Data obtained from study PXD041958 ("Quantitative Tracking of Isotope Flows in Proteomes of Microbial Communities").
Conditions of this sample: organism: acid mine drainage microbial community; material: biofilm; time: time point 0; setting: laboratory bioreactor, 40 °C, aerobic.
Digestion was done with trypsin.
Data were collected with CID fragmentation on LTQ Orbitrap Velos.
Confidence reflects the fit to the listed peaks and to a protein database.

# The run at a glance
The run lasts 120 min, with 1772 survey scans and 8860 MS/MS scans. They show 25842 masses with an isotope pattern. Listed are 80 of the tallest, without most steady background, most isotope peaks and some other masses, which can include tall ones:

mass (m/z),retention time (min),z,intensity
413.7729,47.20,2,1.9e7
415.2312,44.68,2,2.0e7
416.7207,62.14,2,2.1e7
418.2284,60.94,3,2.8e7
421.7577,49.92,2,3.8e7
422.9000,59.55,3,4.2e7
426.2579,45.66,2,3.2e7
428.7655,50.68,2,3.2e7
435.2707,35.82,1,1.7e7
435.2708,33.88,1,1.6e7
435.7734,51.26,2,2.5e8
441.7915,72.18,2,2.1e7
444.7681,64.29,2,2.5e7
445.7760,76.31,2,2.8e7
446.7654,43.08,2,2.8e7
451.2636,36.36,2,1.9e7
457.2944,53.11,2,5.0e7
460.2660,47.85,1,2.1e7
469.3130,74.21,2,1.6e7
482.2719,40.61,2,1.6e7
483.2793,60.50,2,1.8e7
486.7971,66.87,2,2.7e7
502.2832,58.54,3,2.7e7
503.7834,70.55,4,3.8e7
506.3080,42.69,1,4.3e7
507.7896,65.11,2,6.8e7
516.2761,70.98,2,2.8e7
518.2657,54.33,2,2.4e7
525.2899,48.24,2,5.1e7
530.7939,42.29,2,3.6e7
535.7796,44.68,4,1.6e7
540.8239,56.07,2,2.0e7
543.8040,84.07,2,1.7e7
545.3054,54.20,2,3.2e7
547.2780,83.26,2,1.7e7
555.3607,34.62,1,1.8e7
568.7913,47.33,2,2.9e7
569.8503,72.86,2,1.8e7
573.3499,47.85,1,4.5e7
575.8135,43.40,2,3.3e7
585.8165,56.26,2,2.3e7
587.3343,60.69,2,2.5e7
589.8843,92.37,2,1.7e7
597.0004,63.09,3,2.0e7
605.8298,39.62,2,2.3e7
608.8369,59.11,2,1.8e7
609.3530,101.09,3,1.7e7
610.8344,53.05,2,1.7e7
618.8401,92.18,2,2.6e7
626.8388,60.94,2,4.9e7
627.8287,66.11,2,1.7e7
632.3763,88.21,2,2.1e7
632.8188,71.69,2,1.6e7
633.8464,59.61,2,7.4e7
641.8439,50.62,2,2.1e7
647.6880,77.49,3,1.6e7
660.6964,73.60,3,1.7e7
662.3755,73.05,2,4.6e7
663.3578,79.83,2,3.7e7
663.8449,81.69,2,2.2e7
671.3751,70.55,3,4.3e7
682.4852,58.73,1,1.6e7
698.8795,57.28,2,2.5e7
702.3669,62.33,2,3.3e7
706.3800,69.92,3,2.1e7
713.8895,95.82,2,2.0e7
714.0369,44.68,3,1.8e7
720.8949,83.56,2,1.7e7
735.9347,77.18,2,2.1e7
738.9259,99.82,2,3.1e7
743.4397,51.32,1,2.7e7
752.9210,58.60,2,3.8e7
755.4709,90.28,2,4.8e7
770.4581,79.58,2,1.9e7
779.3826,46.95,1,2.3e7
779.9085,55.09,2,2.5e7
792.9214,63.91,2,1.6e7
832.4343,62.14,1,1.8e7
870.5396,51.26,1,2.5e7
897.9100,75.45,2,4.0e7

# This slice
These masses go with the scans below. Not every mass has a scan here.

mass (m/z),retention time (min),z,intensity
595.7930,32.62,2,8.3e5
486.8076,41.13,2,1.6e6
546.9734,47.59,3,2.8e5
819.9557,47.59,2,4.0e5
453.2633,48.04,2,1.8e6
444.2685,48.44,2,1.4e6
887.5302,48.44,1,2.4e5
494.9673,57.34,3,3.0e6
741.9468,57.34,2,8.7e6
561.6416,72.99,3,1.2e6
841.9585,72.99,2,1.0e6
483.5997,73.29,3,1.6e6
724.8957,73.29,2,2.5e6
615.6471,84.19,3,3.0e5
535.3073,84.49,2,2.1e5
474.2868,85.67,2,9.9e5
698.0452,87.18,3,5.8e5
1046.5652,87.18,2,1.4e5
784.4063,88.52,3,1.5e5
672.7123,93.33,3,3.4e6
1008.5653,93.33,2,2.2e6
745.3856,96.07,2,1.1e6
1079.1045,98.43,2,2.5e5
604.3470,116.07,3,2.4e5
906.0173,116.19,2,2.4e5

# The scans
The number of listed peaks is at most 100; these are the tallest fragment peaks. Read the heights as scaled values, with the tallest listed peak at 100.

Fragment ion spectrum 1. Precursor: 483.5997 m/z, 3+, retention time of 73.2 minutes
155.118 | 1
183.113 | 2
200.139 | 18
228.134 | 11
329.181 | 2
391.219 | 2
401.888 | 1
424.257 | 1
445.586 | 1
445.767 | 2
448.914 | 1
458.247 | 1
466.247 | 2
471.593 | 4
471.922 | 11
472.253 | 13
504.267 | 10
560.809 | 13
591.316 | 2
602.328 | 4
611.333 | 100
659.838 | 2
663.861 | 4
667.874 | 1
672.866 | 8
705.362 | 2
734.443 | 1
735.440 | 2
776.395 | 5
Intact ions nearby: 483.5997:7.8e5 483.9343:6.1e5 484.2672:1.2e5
Peptide: NLTLPELENLHR - fairly high, 90%
Annotated peaks: 391.219 is y6(2+), 504.267 is y8(2+), 560.809 is y9(2+), 611.333 is y10(2+), 667.874 is y11(2+), 445.586 is y11(3+), 228.134 is b2, 329.181 is b3, 602.328 is y10-H2O(2+), 424.257 is b4-H2O, 200.139 is a2

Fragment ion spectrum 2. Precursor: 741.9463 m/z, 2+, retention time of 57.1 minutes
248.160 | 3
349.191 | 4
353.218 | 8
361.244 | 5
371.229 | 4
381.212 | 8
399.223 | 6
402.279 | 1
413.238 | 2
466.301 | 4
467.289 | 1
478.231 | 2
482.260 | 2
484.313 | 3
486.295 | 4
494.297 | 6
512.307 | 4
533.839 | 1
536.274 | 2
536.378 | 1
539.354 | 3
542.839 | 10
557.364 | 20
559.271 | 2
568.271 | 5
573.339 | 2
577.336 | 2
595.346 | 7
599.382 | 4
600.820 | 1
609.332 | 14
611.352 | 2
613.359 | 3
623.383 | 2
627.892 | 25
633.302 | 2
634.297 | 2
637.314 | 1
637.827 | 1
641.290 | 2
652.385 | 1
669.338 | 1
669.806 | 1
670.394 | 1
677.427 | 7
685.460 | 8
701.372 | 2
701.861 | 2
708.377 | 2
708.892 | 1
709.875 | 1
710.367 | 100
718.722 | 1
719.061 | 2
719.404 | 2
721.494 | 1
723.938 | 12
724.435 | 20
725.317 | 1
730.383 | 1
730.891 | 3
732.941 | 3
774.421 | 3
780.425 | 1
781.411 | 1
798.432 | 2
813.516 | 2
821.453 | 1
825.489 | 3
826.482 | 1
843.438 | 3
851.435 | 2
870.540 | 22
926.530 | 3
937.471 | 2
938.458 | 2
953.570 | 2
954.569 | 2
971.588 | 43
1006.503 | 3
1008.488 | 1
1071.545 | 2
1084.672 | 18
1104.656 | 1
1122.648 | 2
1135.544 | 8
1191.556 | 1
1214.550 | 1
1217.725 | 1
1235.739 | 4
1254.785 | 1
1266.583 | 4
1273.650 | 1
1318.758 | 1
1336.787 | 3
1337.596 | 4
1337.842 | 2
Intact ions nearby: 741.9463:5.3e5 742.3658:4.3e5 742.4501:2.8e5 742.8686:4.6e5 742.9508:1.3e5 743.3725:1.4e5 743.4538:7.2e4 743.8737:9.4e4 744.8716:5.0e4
Peptide: EVGLITGQKPVLTK - high, 99%
Annotated peaks: 248.160 is y2, 361.244 is y3, 557.364 is y5, 685.460 is y6, 813.516 is y7, 870.540 is y8, 971.588 is y9, 486.295 is y9(2+), 1084.672 is y10, 542.839 is y10(2+), 599.382 is y11(2+), 1254.785 is y12, 627.892 is y12(2+), 677.427 is y13(2+), 399.223 is b4, 512.307 is b5, 613.359 is b6, 798.432 is b8, 926.530 is b9, 1122.648 is b11, 1235.739 is b12, 1336.787 is b13, 539.354 is y5-H2O, 953.570 is y9-H2O, 954.569 is y9-NH3, 533.839 is y10-H2O(2+), 381.212 is b4-H2O, 494.297 is b5-H2O, 595.346 is b6-H2O, 780.425 is b8-H2O, 781.411 is b8-NH3, 1217.725 is b12-H2O, 371.229 is a4, 484.313 is a5, 732.941 is p-H2O(2+)

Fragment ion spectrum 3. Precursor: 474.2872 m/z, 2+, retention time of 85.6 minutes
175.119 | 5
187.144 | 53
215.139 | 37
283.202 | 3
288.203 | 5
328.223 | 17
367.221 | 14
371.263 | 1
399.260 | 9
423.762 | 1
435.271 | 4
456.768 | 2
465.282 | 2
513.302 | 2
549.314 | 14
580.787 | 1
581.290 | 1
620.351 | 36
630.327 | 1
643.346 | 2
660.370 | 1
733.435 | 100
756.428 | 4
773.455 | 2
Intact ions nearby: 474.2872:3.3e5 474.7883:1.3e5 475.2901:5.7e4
Peptide: TLLANFLR - high, 99%
Annotated peaks: 175.119 is y1, 288.203 is y2, 435.271 is y3, 549.314 is y4, 620.351 is y5, 733.435 is y6, 367.221 is y6(2+), 423.762 is y7(2+), 215.139 is b2, 328.223 is b3, 399.260 is b4, 513.302 is b5, 660.370 is b6, 773.455 is b7, 643.346 is b6-NH3, 756.428 is b7-NH3, 187.144 is a2, 371.263 is a4, 465.282 is p-H2O(2+)

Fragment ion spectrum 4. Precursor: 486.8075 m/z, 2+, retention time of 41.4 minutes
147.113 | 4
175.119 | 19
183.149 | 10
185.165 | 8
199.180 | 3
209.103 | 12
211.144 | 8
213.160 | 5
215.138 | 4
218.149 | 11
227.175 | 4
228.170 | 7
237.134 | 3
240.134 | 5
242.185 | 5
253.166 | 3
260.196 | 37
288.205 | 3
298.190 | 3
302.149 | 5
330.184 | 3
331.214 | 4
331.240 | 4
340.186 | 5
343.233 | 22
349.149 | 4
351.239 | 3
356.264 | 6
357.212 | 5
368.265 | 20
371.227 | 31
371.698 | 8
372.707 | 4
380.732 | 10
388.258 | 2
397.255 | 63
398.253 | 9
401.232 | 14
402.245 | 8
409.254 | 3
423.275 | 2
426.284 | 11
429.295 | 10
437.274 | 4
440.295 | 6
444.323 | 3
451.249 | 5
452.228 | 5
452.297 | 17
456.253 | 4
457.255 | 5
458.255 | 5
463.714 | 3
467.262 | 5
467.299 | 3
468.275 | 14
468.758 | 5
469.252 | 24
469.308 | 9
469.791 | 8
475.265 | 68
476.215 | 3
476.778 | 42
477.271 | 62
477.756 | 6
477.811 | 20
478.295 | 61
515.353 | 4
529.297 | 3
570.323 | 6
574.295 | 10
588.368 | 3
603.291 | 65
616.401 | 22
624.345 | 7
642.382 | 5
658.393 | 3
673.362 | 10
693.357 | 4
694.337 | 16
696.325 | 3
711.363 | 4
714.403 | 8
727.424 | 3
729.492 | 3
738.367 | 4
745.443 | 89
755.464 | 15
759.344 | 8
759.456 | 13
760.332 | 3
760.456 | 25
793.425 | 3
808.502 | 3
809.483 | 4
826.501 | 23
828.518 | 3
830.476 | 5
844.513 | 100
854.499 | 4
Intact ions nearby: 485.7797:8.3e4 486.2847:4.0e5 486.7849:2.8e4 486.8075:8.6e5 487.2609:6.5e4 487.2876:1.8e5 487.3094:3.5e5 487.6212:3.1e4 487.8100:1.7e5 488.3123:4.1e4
Peptide: KVQ(deam)TALIAK - high, 99%
Annotated peaks: 147.113 is y1, 218.149 is y2, 515.353 is y5, 616.401 is y6, 745.443 is y7, 844.513 is y8, 228.170 is b2, 357.212 is b3, 458.255 is b4, 529.297 is b5, 642.382 is b6, 755.464 is b7, 826.501 is b8, 211.144 is b2-NH3, 340.186 is b3-NH3, 478.295 is p-NH3(2+)

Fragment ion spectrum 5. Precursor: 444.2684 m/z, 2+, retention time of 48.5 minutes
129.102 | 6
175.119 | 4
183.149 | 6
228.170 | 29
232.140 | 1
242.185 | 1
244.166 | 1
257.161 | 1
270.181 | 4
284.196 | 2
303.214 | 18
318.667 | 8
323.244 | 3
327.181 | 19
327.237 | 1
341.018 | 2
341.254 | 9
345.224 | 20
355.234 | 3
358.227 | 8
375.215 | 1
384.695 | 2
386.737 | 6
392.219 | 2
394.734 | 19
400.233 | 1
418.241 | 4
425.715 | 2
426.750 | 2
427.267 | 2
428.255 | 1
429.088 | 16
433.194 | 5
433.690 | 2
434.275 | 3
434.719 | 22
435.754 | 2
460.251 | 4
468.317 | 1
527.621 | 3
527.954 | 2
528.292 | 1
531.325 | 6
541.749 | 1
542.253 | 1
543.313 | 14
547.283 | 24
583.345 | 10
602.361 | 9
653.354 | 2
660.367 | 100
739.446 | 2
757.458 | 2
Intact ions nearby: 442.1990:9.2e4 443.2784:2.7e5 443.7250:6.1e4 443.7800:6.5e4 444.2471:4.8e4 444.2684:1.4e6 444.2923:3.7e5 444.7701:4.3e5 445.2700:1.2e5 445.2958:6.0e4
Peptide: VKLSDLGR - high, 99%
Annotated peaks: 175.119 is y1, 232.140 is y2, 345.224 is y3, 460.251 is y4, 547.283 is y5, 660.367 is y6, 394.734 is y7(2+), 228.170 is b2, 341.254 is b3, 543.313 is b5, 323.244 is b3-H2O, 435.754 is p-NH3(2+), 242.185 is int KL

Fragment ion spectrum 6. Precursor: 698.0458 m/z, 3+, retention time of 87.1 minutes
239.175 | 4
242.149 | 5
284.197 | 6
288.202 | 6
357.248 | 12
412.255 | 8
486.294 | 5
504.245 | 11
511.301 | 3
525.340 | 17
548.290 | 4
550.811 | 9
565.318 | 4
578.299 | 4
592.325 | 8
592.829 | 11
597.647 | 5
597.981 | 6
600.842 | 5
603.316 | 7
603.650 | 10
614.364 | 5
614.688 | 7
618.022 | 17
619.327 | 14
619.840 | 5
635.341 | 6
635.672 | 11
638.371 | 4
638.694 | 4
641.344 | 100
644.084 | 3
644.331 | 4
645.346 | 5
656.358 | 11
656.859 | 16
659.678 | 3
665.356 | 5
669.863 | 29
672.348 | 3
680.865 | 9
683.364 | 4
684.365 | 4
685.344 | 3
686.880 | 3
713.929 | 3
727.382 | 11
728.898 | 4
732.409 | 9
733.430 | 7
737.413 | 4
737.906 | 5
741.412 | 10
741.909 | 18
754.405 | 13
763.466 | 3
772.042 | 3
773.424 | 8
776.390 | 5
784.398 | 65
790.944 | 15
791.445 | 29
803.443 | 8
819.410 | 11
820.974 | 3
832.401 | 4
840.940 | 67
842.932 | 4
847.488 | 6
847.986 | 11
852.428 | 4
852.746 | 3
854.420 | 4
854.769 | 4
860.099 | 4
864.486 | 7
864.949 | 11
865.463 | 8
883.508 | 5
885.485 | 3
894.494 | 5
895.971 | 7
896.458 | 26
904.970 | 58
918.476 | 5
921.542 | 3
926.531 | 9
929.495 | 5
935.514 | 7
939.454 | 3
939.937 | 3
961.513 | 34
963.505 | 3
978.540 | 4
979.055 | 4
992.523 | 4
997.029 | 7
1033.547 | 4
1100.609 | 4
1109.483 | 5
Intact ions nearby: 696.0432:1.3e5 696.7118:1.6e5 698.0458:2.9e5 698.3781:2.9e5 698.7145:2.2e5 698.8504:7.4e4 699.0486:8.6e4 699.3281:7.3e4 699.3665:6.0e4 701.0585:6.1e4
Peptide: VAIQLNDTHPSIAIAELMR - high, 99%
Annotated peaks: 548.290 is y4, 619.327 is y5, 732.409 is y6, 803.443 is y7, 1100.609 is y10, 550.811 is y10(2+), 669.863 is y12(2+), 727.382 is y13(2+), 784.398 is y14(2+), 840.940 is y15(2+), 904.970 is y16(2+), 603.650 is y16(3+), 961.513 is y17(2+), 641.344 is y17(3+), 997.029 is y18(2+), 284.197 is b3, 412.255 is b4, 525.340 is b5, 754.405 is b7, 992.523 is b9, 645.346 is b12(2+), 680.865 is b13(2+), 737.413 is b14(2+), 895.971 is y16-H2O(2+), 896.458 is y16-NH3(2+), 672.348 is b13-NH3(2+), 728.898 is b14-NH3(2+), 242.149 is int IQ

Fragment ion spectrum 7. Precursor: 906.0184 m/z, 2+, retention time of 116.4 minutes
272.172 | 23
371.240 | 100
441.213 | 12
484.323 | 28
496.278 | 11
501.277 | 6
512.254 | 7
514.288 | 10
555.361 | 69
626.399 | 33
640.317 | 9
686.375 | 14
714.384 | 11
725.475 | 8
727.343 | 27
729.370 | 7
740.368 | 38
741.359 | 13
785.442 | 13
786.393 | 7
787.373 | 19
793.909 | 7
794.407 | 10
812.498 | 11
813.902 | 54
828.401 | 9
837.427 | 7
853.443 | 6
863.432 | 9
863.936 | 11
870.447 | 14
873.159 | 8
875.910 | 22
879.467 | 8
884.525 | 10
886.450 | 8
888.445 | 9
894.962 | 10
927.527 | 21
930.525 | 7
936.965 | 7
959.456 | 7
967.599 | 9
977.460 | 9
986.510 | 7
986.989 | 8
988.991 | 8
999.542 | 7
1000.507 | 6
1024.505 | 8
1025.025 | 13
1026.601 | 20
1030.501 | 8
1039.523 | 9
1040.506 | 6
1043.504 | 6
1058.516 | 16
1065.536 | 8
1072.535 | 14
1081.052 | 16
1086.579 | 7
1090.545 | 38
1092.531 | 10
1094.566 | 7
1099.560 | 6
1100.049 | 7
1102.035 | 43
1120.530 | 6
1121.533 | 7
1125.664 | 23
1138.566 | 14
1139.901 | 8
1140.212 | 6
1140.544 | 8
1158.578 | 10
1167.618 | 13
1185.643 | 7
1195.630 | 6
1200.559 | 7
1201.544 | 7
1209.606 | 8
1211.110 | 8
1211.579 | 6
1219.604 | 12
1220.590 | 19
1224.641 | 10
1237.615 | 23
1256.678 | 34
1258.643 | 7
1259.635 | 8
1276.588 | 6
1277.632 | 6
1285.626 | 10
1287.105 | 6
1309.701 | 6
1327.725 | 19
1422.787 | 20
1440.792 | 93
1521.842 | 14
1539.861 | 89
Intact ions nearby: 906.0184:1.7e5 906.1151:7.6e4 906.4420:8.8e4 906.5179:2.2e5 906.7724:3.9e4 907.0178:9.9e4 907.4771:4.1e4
Peptide: SGSIDLIVVDSVAALVPR - high, 99%
Annotated peaks: 272.172 is y2, 371.240 is y3, 484.323 is y4, 555.361 is y5, 626.399 is y6, 725.475 is y7, 812.498 is y8, 927.527 is y9, 1026.601 is y10, 1125.664 is y11, 686.375 is b7, 785.442 is b8, 884.525 is b9, 999.542 is b10, 1086.579 is b11, 1185.643 is b12, 1256.678 is b13, 1327.725 is b14, 1440.792 is b15, 1539.861 is b16, 1167.618 is b12-H2O, 1309.701 is b14-H2O, 1422.787 is b15-H2O, 1521.842 is b16-H2O

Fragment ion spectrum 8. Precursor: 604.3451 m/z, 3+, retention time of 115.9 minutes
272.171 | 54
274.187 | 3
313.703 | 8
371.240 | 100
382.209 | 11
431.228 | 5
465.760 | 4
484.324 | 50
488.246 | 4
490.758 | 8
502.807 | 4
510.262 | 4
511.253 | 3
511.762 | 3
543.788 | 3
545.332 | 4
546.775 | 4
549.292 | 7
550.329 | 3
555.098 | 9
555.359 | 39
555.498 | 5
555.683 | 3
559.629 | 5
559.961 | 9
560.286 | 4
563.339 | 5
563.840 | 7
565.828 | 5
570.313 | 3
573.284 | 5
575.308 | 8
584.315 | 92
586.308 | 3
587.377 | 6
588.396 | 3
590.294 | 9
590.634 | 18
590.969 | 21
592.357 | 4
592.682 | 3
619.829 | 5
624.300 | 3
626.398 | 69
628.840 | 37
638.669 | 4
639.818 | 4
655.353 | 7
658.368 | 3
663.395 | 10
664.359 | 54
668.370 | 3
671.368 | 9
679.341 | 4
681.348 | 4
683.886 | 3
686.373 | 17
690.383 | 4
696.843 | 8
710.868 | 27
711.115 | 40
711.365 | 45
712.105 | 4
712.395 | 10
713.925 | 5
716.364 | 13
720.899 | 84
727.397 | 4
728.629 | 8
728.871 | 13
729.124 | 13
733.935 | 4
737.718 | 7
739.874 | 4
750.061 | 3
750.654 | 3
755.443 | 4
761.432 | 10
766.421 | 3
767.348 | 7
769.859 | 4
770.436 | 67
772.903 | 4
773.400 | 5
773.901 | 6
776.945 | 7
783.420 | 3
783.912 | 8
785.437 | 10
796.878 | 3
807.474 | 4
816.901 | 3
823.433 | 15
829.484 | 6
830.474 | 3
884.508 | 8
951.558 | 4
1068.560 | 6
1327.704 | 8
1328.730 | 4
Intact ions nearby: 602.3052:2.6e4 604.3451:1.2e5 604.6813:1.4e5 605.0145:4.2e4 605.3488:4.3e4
Same neutral mass as scan 7, at another charge. Shared peaks include scan 7's b8, b9, b14, y2, y3, y4, y5 and y6.
Peptide: SGSIDLIVVDSVAALVPR - high, 99%
Annotated peaks: 272.171 is y2, 371.240 is y3, 484.324 is y4, 555.359 is y5, 626.398 is y6, 313.703 is y6(2+), 563.339 is y11(2+), 733.935 is y14(2+), 573.284 is b6, 686.373 is b7, 785.437 is b8, 884.508 is b9, 1327.704 is b14, 668.370 is b7-H2O, 1068.560 is b11-H2O

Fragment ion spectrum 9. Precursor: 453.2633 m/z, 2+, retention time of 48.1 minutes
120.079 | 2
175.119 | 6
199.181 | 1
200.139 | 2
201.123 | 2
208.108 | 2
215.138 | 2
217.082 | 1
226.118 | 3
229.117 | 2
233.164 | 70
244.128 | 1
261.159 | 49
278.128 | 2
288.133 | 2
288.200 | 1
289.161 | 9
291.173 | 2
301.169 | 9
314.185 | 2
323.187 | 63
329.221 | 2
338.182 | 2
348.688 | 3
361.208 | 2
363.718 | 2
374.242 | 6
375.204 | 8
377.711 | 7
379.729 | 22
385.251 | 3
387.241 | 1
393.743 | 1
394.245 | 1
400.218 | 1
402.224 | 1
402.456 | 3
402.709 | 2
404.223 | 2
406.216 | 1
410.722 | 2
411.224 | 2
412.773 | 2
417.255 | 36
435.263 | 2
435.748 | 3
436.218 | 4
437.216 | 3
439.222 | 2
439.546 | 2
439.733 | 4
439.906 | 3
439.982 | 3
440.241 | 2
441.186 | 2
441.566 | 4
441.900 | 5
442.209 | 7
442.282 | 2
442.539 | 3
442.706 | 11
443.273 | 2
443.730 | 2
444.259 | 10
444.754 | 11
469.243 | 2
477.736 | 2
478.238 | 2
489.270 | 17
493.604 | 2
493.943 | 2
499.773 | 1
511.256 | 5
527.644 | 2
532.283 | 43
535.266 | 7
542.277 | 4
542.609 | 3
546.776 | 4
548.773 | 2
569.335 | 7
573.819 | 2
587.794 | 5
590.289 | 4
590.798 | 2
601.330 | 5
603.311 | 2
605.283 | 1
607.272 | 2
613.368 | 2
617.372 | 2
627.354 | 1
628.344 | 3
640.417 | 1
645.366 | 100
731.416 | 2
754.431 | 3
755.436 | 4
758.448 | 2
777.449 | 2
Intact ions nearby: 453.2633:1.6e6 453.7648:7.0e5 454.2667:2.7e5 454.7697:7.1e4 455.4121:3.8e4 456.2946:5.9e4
Peptide: FLIDKNR - high, 99%
Annotated peaks: 175.119 is y1, 289.161 is y2, 417.255 is y3, 532.283 is y4, 645.366 is y5, 323.187 is y5(2+), 758.448 is y6, 379.729 is y6(2+), 261.159 is b2, 374.242 is b3, 489.270 is b4, 627.354 is y5-H2O, 628.344 is y5-NH3, 314.185 is y5-H2O(2+), 233.164 is a2, 444.259 is p-H2O(2+), 444.754 is p-NH3(2+), 201.123 is int ID-CO, 229.117 is int ID, 244.128 is int DK, 120.079 is immonium F

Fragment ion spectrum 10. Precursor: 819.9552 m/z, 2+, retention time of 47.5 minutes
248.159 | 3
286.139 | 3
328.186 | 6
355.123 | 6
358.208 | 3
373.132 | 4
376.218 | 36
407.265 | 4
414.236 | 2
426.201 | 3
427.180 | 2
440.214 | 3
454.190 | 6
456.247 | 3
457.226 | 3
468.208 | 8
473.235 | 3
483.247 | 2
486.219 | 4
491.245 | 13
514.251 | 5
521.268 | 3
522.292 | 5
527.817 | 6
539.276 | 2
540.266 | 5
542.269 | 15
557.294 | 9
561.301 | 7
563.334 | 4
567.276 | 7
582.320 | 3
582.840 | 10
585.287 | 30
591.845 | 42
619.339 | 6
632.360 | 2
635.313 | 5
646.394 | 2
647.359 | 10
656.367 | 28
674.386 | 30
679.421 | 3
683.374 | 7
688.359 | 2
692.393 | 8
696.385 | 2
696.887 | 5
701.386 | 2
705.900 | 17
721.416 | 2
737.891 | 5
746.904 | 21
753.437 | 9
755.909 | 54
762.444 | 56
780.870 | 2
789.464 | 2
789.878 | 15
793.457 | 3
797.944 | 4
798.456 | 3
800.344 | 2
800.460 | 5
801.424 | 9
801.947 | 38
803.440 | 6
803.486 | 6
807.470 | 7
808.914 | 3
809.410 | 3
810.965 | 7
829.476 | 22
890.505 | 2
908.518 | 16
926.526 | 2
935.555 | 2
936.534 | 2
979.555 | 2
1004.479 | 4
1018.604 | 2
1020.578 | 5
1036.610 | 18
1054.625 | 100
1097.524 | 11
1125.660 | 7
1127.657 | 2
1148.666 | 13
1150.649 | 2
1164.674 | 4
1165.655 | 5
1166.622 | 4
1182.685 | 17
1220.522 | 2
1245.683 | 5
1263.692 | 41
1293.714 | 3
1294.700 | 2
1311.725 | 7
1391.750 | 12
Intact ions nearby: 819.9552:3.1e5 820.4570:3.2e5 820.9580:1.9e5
Peptide: DLVEGAPKPLKN(deam)GATK - high, 99%
Annotated peaks: 248.159 is y2, 376.218 is y4, 491.245 is y5, 619.339 is y6, 829.476 is y8, 1054.625 is y10, 527.817 is y10(2+), 1125.660 is y11, 563.334 is y11(2+), 1182.685 is y12, 591.845 is y12(2+), 1311.725 is y13, 656.367 is y13(2+), 705.900 is y14(2+), 762.444 is y15(2+), 328.186 is b3, 457.226 is b4, 514.251 is b5, 585.287 is b6, 1020.578 is b10, 1148.666 is b11, 1263.692 is b12, 1391.750 is b14, 696.385 is b14(2+), 746.904 is b15(2+), 358.208 is y4-H2O, 473.235 is y5-H2O, 1036.610 is y10-H2O, 1164.674 is y12-H2O, 1165.655 is y12-NH3, 582.840 is y12-H2O(2+), 1293.714 is y13-H2O, 1294.700 is y13-NH3, 647.359 is y13-H2O(2+), 753.437 is y15-H2O(2+), 567.276 is b6-H2O, 1245.683 is b12-H2O, 737.891 is b15-H2O(2+), 557.294 is a6, 286.139 is int VEG, 414.236 is int LKN(deam)G, 582.320 is int PLKN(deam)GA

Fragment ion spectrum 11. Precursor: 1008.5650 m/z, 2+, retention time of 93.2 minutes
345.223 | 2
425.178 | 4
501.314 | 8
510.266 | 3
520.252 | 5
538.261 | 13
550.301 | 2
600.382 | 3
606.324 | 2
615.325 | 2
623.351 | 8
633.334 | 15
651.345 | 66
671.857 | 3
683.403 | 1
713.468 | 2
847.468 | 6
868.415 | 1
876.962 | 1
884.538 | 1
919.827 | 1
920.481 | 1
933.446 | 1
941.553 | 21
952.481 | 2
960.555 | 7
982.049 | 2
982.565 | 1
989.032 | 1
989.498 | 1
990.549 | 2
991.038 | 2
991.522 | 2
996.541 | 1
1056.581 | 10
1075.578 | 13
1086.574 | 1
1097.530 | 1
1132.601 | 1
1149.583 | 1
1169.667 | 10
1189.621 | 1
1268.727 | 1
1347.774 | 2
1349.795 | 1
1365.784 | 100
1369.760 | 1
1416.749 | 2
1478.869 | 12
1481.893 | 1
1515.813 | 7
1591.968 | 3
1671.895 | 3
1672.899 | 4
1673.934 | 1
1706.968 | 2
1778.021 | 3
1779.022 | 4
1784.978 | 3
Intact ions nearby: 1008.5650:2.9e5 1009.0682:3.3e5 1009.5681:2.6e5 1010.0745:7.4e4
Peptide: THADLLPVLDGGNLVGVIGR - high, 99%
Annotated peaks: 345.223 is y3, 501.314 is y5, 600.382 is y6, 713.468 is y7, 884.538 is y9, 941.553 is y10, 1056.581 is y11, 1169.667 is y12, 1268.727 is y13, 1365.784 is y14, 683.403 is y14(2+), 1478.869 is y15, 1706.968 is y17, 1778.021 is y18, 425.178 is b4, 538.261 is b5, 651.345 is b6, 847.468 is b8, 960.555 is b9, 1075.578 is b10, 1132.601 is b11, 1189.621 is b12, 1416.749 is b14, 1515.813 is b15, 1671.895 is b17, 1784.978 is b18, 1347.774 is y14-H2O, 520.252 is b5-H2O, 633.334 is b6-H2O, 510.266 is a5, 623.351 is a6, 1672.899 is b17+i, 1779.022 is y18+i

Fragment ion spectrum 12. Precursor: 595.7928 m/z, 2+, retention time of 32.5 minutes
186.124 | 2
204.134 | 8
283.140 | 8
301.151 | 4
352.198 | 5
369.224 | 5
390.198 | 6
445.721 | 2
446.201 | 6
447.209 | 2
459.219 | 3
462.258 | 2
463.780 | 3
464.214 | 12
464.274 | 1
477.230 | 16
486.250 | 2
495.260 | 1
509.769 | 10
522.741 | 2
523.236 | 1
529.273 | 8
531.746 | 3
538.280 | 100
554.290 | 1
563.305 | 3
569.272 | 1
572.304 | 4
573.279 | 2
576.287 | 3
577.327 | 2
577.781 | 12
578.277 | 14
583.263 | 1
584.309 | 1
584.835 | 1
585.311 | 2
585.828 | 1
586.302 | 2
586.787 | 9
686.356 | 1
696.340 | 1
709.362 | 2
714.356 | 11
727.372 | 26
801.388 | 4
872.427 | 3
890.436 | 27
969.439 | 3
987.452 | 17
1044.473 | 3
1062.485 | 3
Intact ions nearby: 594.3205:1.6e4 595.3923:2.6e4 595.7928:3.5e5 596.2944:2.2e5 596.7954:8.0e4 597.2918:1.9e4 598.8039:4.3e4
Peptide: DGKYHLSGEGK - high, 99%
Annotated peaks: 204.134 is y2, 390.198 is y4, 477.230 is y5, 727.372 is y7, 890.436 is y8, 445.721 is y8(2+), 509.769 is y9(2+), 538.280 is y10(2+), 301.151 is b3, 464.214 is b4, 714.356 is b6, 801.388 is b7, 987.452 is b9, 1044.473 is b10, 522.741 is b10(2+), 186.124 is y2-H2O, 459.219 is y5-H2O, 572.304 is y6-H2O, 709.362 is y7-H2O, 872.427 is y8-H2O, 529.273 is y10-H2O(2+), 283.140 is b3-H2O, 446.201 is b4-H2O, 583.263 is b5-H2O, 696.340 is b6-H2O, 969.439 is b9-H2O, 586.787 is p-H2O(2+)

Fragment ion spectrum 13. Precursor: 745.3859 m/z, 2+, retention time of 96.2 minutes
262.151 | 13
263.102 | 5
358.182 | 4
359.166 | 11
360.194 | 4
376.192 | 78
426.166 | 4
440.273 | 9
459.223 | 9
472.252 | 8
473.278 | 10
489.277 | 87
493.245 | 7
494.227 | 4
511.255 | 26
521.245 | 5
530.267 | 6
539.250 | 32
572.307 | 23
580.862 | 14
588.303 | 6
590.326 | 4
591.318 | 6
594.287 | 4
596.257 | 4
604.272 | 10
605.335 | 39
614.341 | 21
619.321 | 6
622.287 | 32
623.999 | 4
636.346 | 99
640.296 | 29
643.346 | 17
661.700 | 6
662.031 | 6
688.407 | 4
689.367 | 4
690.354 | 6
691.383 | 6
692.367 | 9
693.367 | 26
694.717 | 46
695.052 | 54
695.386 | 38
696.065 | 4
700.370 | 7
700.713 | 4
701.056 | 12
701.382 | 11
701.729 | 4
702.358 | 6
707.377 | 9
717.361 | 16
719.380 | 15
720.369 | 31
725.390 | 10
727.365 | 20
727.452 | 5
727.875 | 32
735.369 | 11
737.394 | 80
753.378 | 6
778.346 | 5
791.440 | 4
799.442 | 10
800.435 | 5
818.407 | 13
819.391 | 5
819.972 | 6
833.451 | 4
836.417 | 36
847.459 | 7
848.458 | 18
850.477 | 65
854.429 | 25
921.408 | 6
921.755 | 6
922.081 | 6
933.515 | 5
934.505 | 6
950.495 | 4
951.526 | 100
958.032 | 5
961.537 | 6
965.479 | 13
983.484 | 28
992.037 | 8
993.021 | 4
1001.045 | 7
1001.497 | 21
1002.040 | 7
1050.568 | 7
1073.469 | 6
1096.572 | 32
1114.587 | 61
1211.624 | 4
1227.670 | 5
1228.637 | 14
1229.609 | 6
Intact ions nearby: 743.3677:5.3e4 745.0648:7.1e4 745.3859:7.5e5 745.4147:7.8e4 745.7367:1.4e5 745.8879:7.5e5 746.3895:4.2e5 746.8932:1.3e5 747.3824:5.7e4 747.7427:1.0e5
Peptide: FDLYTITFLNSR - high, 99%
Annotated peaks: 262.151 is y2, 489.277 is y4, 636.346 is y5, 737.394 is y6, 850.477 is y7, 951.526 is y8, 1227.670 is y10, 614.341 is y10(2+), 263.102 is b2, 539.250 is b4, 640.296 is b5, 753.378 is b6, 854.429 is b7, 1001.497 is b8, 1114.587 is b9, 358.182 is y3-H2O, 359.166 is y3-NH3, 472.252 is y4-NH3, 619.321 is y5-NH3, 719.380 is y6-H2O, 720.369 is y6-NH3, 360.194 is y6-H2O(2+), 833.451 is y7-NH3, 933.515 is y8-H2O, 934.505 is y8-NH3, 605.335 is y10-H2O(2+), 521.245 is b4-H2O, 622.287 is b5-H2O, 735.369 is b6-H2O, 836.417 is b7-H2O, 983.484 is b8-H2O, 1096.572 is b9-H2O, 511.255 is a4, 725.390 is a6

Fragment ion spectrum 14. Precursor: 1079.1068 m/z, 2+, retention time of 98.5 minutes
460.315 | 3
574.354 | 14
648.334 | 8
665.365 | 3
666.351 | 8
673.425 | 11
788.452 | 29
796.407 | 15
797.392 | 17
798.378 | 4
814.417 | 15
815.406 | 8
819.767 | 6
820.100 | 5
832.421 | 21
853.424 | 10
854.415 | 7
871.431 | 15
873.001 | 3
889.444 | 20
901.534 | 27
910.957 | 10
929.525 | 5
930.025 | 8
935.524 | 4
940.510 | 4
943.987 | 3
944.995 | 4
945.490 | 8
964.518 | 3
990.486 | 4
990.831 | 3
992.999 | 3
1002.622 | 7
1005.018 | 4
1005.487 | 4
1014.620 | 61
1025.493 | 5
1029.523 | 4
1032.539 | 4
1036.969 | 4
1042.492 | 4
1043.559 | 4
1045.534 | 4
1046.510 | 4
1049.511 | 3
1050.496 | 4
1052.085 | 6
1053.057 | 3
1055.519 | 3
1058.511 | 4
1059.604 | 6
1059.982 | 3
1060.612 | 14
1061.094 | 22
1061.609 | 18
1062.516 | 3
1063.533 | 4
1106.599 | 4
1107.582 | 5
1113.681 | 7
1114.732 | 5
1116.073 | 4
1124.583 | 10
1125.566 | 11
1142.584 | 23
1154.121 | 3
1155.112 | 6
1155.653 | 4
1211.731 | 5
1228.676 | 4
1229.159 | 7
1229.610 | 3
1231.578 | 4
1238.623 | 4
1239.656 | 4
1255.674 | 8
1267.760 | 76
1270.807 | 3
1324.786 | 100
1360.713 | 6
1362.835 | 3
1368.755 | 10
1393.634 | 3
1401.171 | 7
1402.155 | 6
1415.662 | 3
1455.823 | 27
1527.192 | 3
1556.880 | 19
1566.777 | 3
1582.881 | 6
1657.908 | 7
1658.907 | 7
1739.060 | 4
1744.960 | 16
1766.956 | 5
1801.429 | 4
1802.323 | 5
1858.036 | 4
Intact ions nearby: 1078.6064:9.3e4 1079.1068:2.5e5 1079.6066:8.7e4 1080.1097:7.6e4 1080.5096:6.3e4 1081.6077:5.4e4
Peptide: QAVISTTMGPGVIIDVNSILK via the M+1 peak - high, 99%
Annotated peaks: 460.315 is y4, 574.354 is y5, 673.425 is y6, 788.452 is y7, 901.534 is y8, 1014.620 is y9, 1113.681 is y10, 1267.760 is y12, 1324.786 is y13, 1455.823 is y14, 1556.880 is y15, 1657.908 is y16, 1744.960 is y17, 1858.036 is y18, 929.525 is y18(2+), 832.421 is b8, 889.444 is b9, 1142.584 is b12, 1255.674 is b13, 1368.755 is b14, 814.417 is b8-H2O, 815.406 is b8-NH3, 871.431 is b9-H2O, 1124.583 is b12-H2O, 1125.566 is b12-NH3, 930.025 is y18(2+)+i, 1658.907 is y16+i

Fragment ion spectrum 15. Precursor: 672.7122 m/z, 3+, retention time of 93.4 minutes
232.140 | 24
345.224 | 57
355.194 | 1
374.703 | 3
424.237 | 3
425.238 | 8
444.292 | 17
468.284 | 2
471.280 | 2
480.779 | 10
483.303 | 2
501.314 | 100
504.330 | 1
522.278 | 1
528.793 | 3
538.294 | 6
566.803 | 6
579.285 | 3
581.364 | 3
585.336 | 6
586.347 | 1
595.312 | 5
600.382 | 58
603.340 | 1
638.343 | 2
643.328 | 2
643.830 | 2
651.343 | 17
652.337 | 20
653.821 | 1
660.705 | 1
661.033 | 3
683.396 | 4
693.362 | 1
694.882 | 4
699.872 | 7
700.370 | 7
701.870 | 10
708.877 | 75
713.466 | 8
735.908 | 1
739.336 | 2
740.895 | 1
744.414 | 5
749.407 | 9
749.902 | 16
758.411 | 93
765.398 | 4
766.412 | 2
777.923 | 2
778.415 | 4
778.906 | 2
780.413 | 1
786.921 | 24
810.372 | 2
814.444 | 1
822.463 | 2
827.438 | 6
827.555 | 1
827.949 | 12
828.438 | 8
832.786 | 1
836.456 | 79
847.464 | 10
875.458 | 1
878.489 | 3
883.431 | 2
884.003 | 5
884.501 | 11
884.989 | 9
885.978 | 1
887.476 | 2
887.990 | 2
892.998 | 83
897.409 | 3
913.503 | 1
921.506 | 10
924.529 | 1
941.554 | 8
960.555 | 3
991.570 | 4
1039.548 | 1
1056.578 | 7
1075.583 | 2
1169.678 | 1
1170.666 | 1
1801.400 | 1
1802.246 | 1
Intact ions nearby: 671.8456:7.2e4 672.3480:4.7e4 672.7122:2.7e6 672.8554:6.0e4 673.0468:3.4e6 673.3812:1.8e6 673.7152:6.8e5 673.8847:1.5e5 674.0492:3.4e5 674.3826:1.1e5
Same neutral mass as scan 11, in a different charge state and at about the same time. Recurring here: scan 11's b10, y3, y5, y6, y7, y10, y11 and y14(2+).
Peptide: THADLLPVLDGGNLVGVIGR - high, 99%
Annotated peaks: 232.140 is y2, 345.224 is y3, 444.292 is y4, 501.314 is y5, 600.382 is y6, 713.466 is y7, 941.554 is y10, 471.280 is y10(2+), 1056.578 is y11, 528.793 is y11(2+), 585.336 is y12(2+), 683.396 is y14(2+), 651.343 is b6, 374.703 is b7(2+), 847.464 is b8, 424.237 is b8(2+), 960.555 is b9, 480.779 is b9(2+), 1075.583 is b10, 538.294 is b10(2+), 566.803 is b11(2+), 595.312 is b12(2+), 652.337 is b13(2+), 708.877 is b14(2+), 758.411 is b15(2+), 786.921 is b16(2+), 836.456 is b17(2+), 892.998 is b18(2+), 921.506 is b19(2+), 924.529 is y10-NH3, 1039.548 is y11-NH3, 643.328 is b13-H2O(2+), 699.872 is b14-H2O(2+), 700.370 is b14-NH3(2+), 749.407 is b15-H2O(2+), 749.902 is b15-NH3(2+), 777.923 is b16-H2O(2+), 778.415 is b16-NH3(2+), 827.949 is b17-NH3(2+), 425.238 is int PVLD, 643.830 is b13-H2O(2+)+i

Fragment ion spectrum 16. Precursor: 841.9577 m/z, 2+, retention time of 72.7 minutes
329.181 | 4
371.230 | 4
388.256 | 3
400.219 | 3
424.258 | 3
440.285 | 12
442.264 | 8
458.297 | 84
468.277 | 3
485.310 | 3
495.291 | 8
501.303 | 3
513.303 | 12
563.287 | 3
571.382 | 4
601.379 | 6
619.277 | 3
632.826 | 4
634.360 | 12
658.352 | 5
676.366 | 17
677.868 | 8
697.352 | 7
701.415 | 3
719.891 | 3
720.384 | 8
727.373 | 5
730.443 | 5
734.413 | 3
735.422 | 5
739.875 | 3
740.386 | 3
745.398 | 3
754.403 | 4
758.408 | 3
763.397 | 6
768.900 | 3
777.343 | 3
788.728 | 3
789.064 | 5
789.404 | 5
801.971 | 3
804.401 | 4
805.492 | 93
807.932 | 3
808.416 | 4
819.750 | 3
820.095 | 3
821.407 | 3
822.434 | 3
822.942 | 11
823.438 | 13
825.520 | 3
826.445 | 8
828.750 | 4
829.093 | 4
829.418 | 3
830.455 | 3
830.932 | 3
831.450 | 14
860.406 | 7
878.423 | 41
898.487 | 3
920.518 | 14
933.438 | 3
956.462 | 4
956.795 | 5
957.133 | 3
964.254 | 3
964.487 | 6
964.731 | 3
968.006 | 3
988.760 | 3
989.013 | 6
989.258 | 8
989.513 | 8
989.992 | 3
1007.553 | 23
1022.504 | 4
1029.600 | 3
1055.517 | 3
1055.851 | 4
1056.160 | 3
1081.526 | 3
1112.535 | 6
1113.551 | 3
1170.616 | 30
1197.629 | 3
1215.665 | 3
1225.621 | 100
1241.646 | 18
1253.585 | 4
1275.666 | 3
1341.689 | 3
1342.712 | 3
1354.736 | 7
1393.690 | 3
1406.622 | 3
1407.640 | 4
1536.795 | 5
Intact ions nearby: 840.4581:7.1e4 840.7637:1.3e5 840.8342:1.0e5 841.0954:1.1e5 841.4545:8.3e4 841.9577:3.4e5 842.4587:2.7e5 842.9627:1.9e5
Peptide: SGAILAYSDPHIPTLK - high, 99%
Annotated peaks: 458.297 is y4, 571.382 is y5, 805.492 is y7, 920.518 is y8, 1007.553 is y9, 1170.616 is y10, 1241.646 is y11, 1354.736 is y12, 677.868 is y12(2+), 734.413 is y13(2+), 329.181 is b4, 442.264 is b5, 513.303 is b6, 676.366 is b7, 763.397 is b8, 878.423 is b9, 1112.535 is b11, 1225.621 is b12, 1536.795 is b15, 768.900 is b15(2+), 440.285 is y4-H2O, 424.258 is b5-H2O, 495.291 is b6-H2O, 658.352 is b7-H2O, 860.406 is b9-H2O, 485.310 is a6, 1197.629 is a12

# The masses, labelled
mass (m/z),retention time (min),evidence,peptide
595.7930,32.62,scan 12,DGKYHLSGEGK
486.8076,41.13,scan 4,KVQ(deam)TALIAK
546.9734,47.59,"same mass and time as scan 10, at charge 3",DLVEGAPKPLKN(deam)GATK
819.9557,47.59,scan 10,DLVEGAPKPLKN(deam)GATK
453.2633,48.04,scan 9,FLIDKNR
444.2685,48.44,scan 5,VKLSDLGR
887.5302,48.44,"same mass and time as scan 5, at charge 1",VKLSDLGR
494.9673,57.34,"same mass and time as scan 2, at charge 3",EVGLITGQKPVLTK
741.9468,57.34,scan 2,EVGLITGQKPVLTK
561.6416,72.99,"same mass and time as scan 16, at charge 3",SGAILAYSDPHIPTLK
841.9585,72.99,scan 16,SGAILAYSDPHIPTLK
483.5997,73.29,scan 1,NLTLPELENLHR
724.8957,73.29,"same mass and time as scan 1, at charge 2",NLTLPELENLHR
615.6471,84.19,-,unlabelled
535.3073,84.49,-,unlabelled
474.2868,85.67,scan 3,TLLANFLR
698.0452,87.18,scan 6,VAIQLNDTHPSIAIAELMR
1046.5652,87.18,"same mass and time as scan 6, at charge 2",VAIQLNDTHPSIAIAELMR
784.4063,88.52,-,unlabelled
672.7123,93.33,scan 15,THADLLPVLDGGNLVGVIGR
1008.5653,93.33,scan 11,THADLLPVLDGGNLVGVIGR
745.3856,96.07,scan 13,FDLYTITFLNSR
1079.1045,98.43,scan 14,QAVISTTMGPGVIIDVNSILK via the M+1 peak
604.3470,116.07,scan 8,SGSIDLIVVDSVAALVPR
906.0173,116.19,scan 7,SGSIDLIVVDSVAALVPR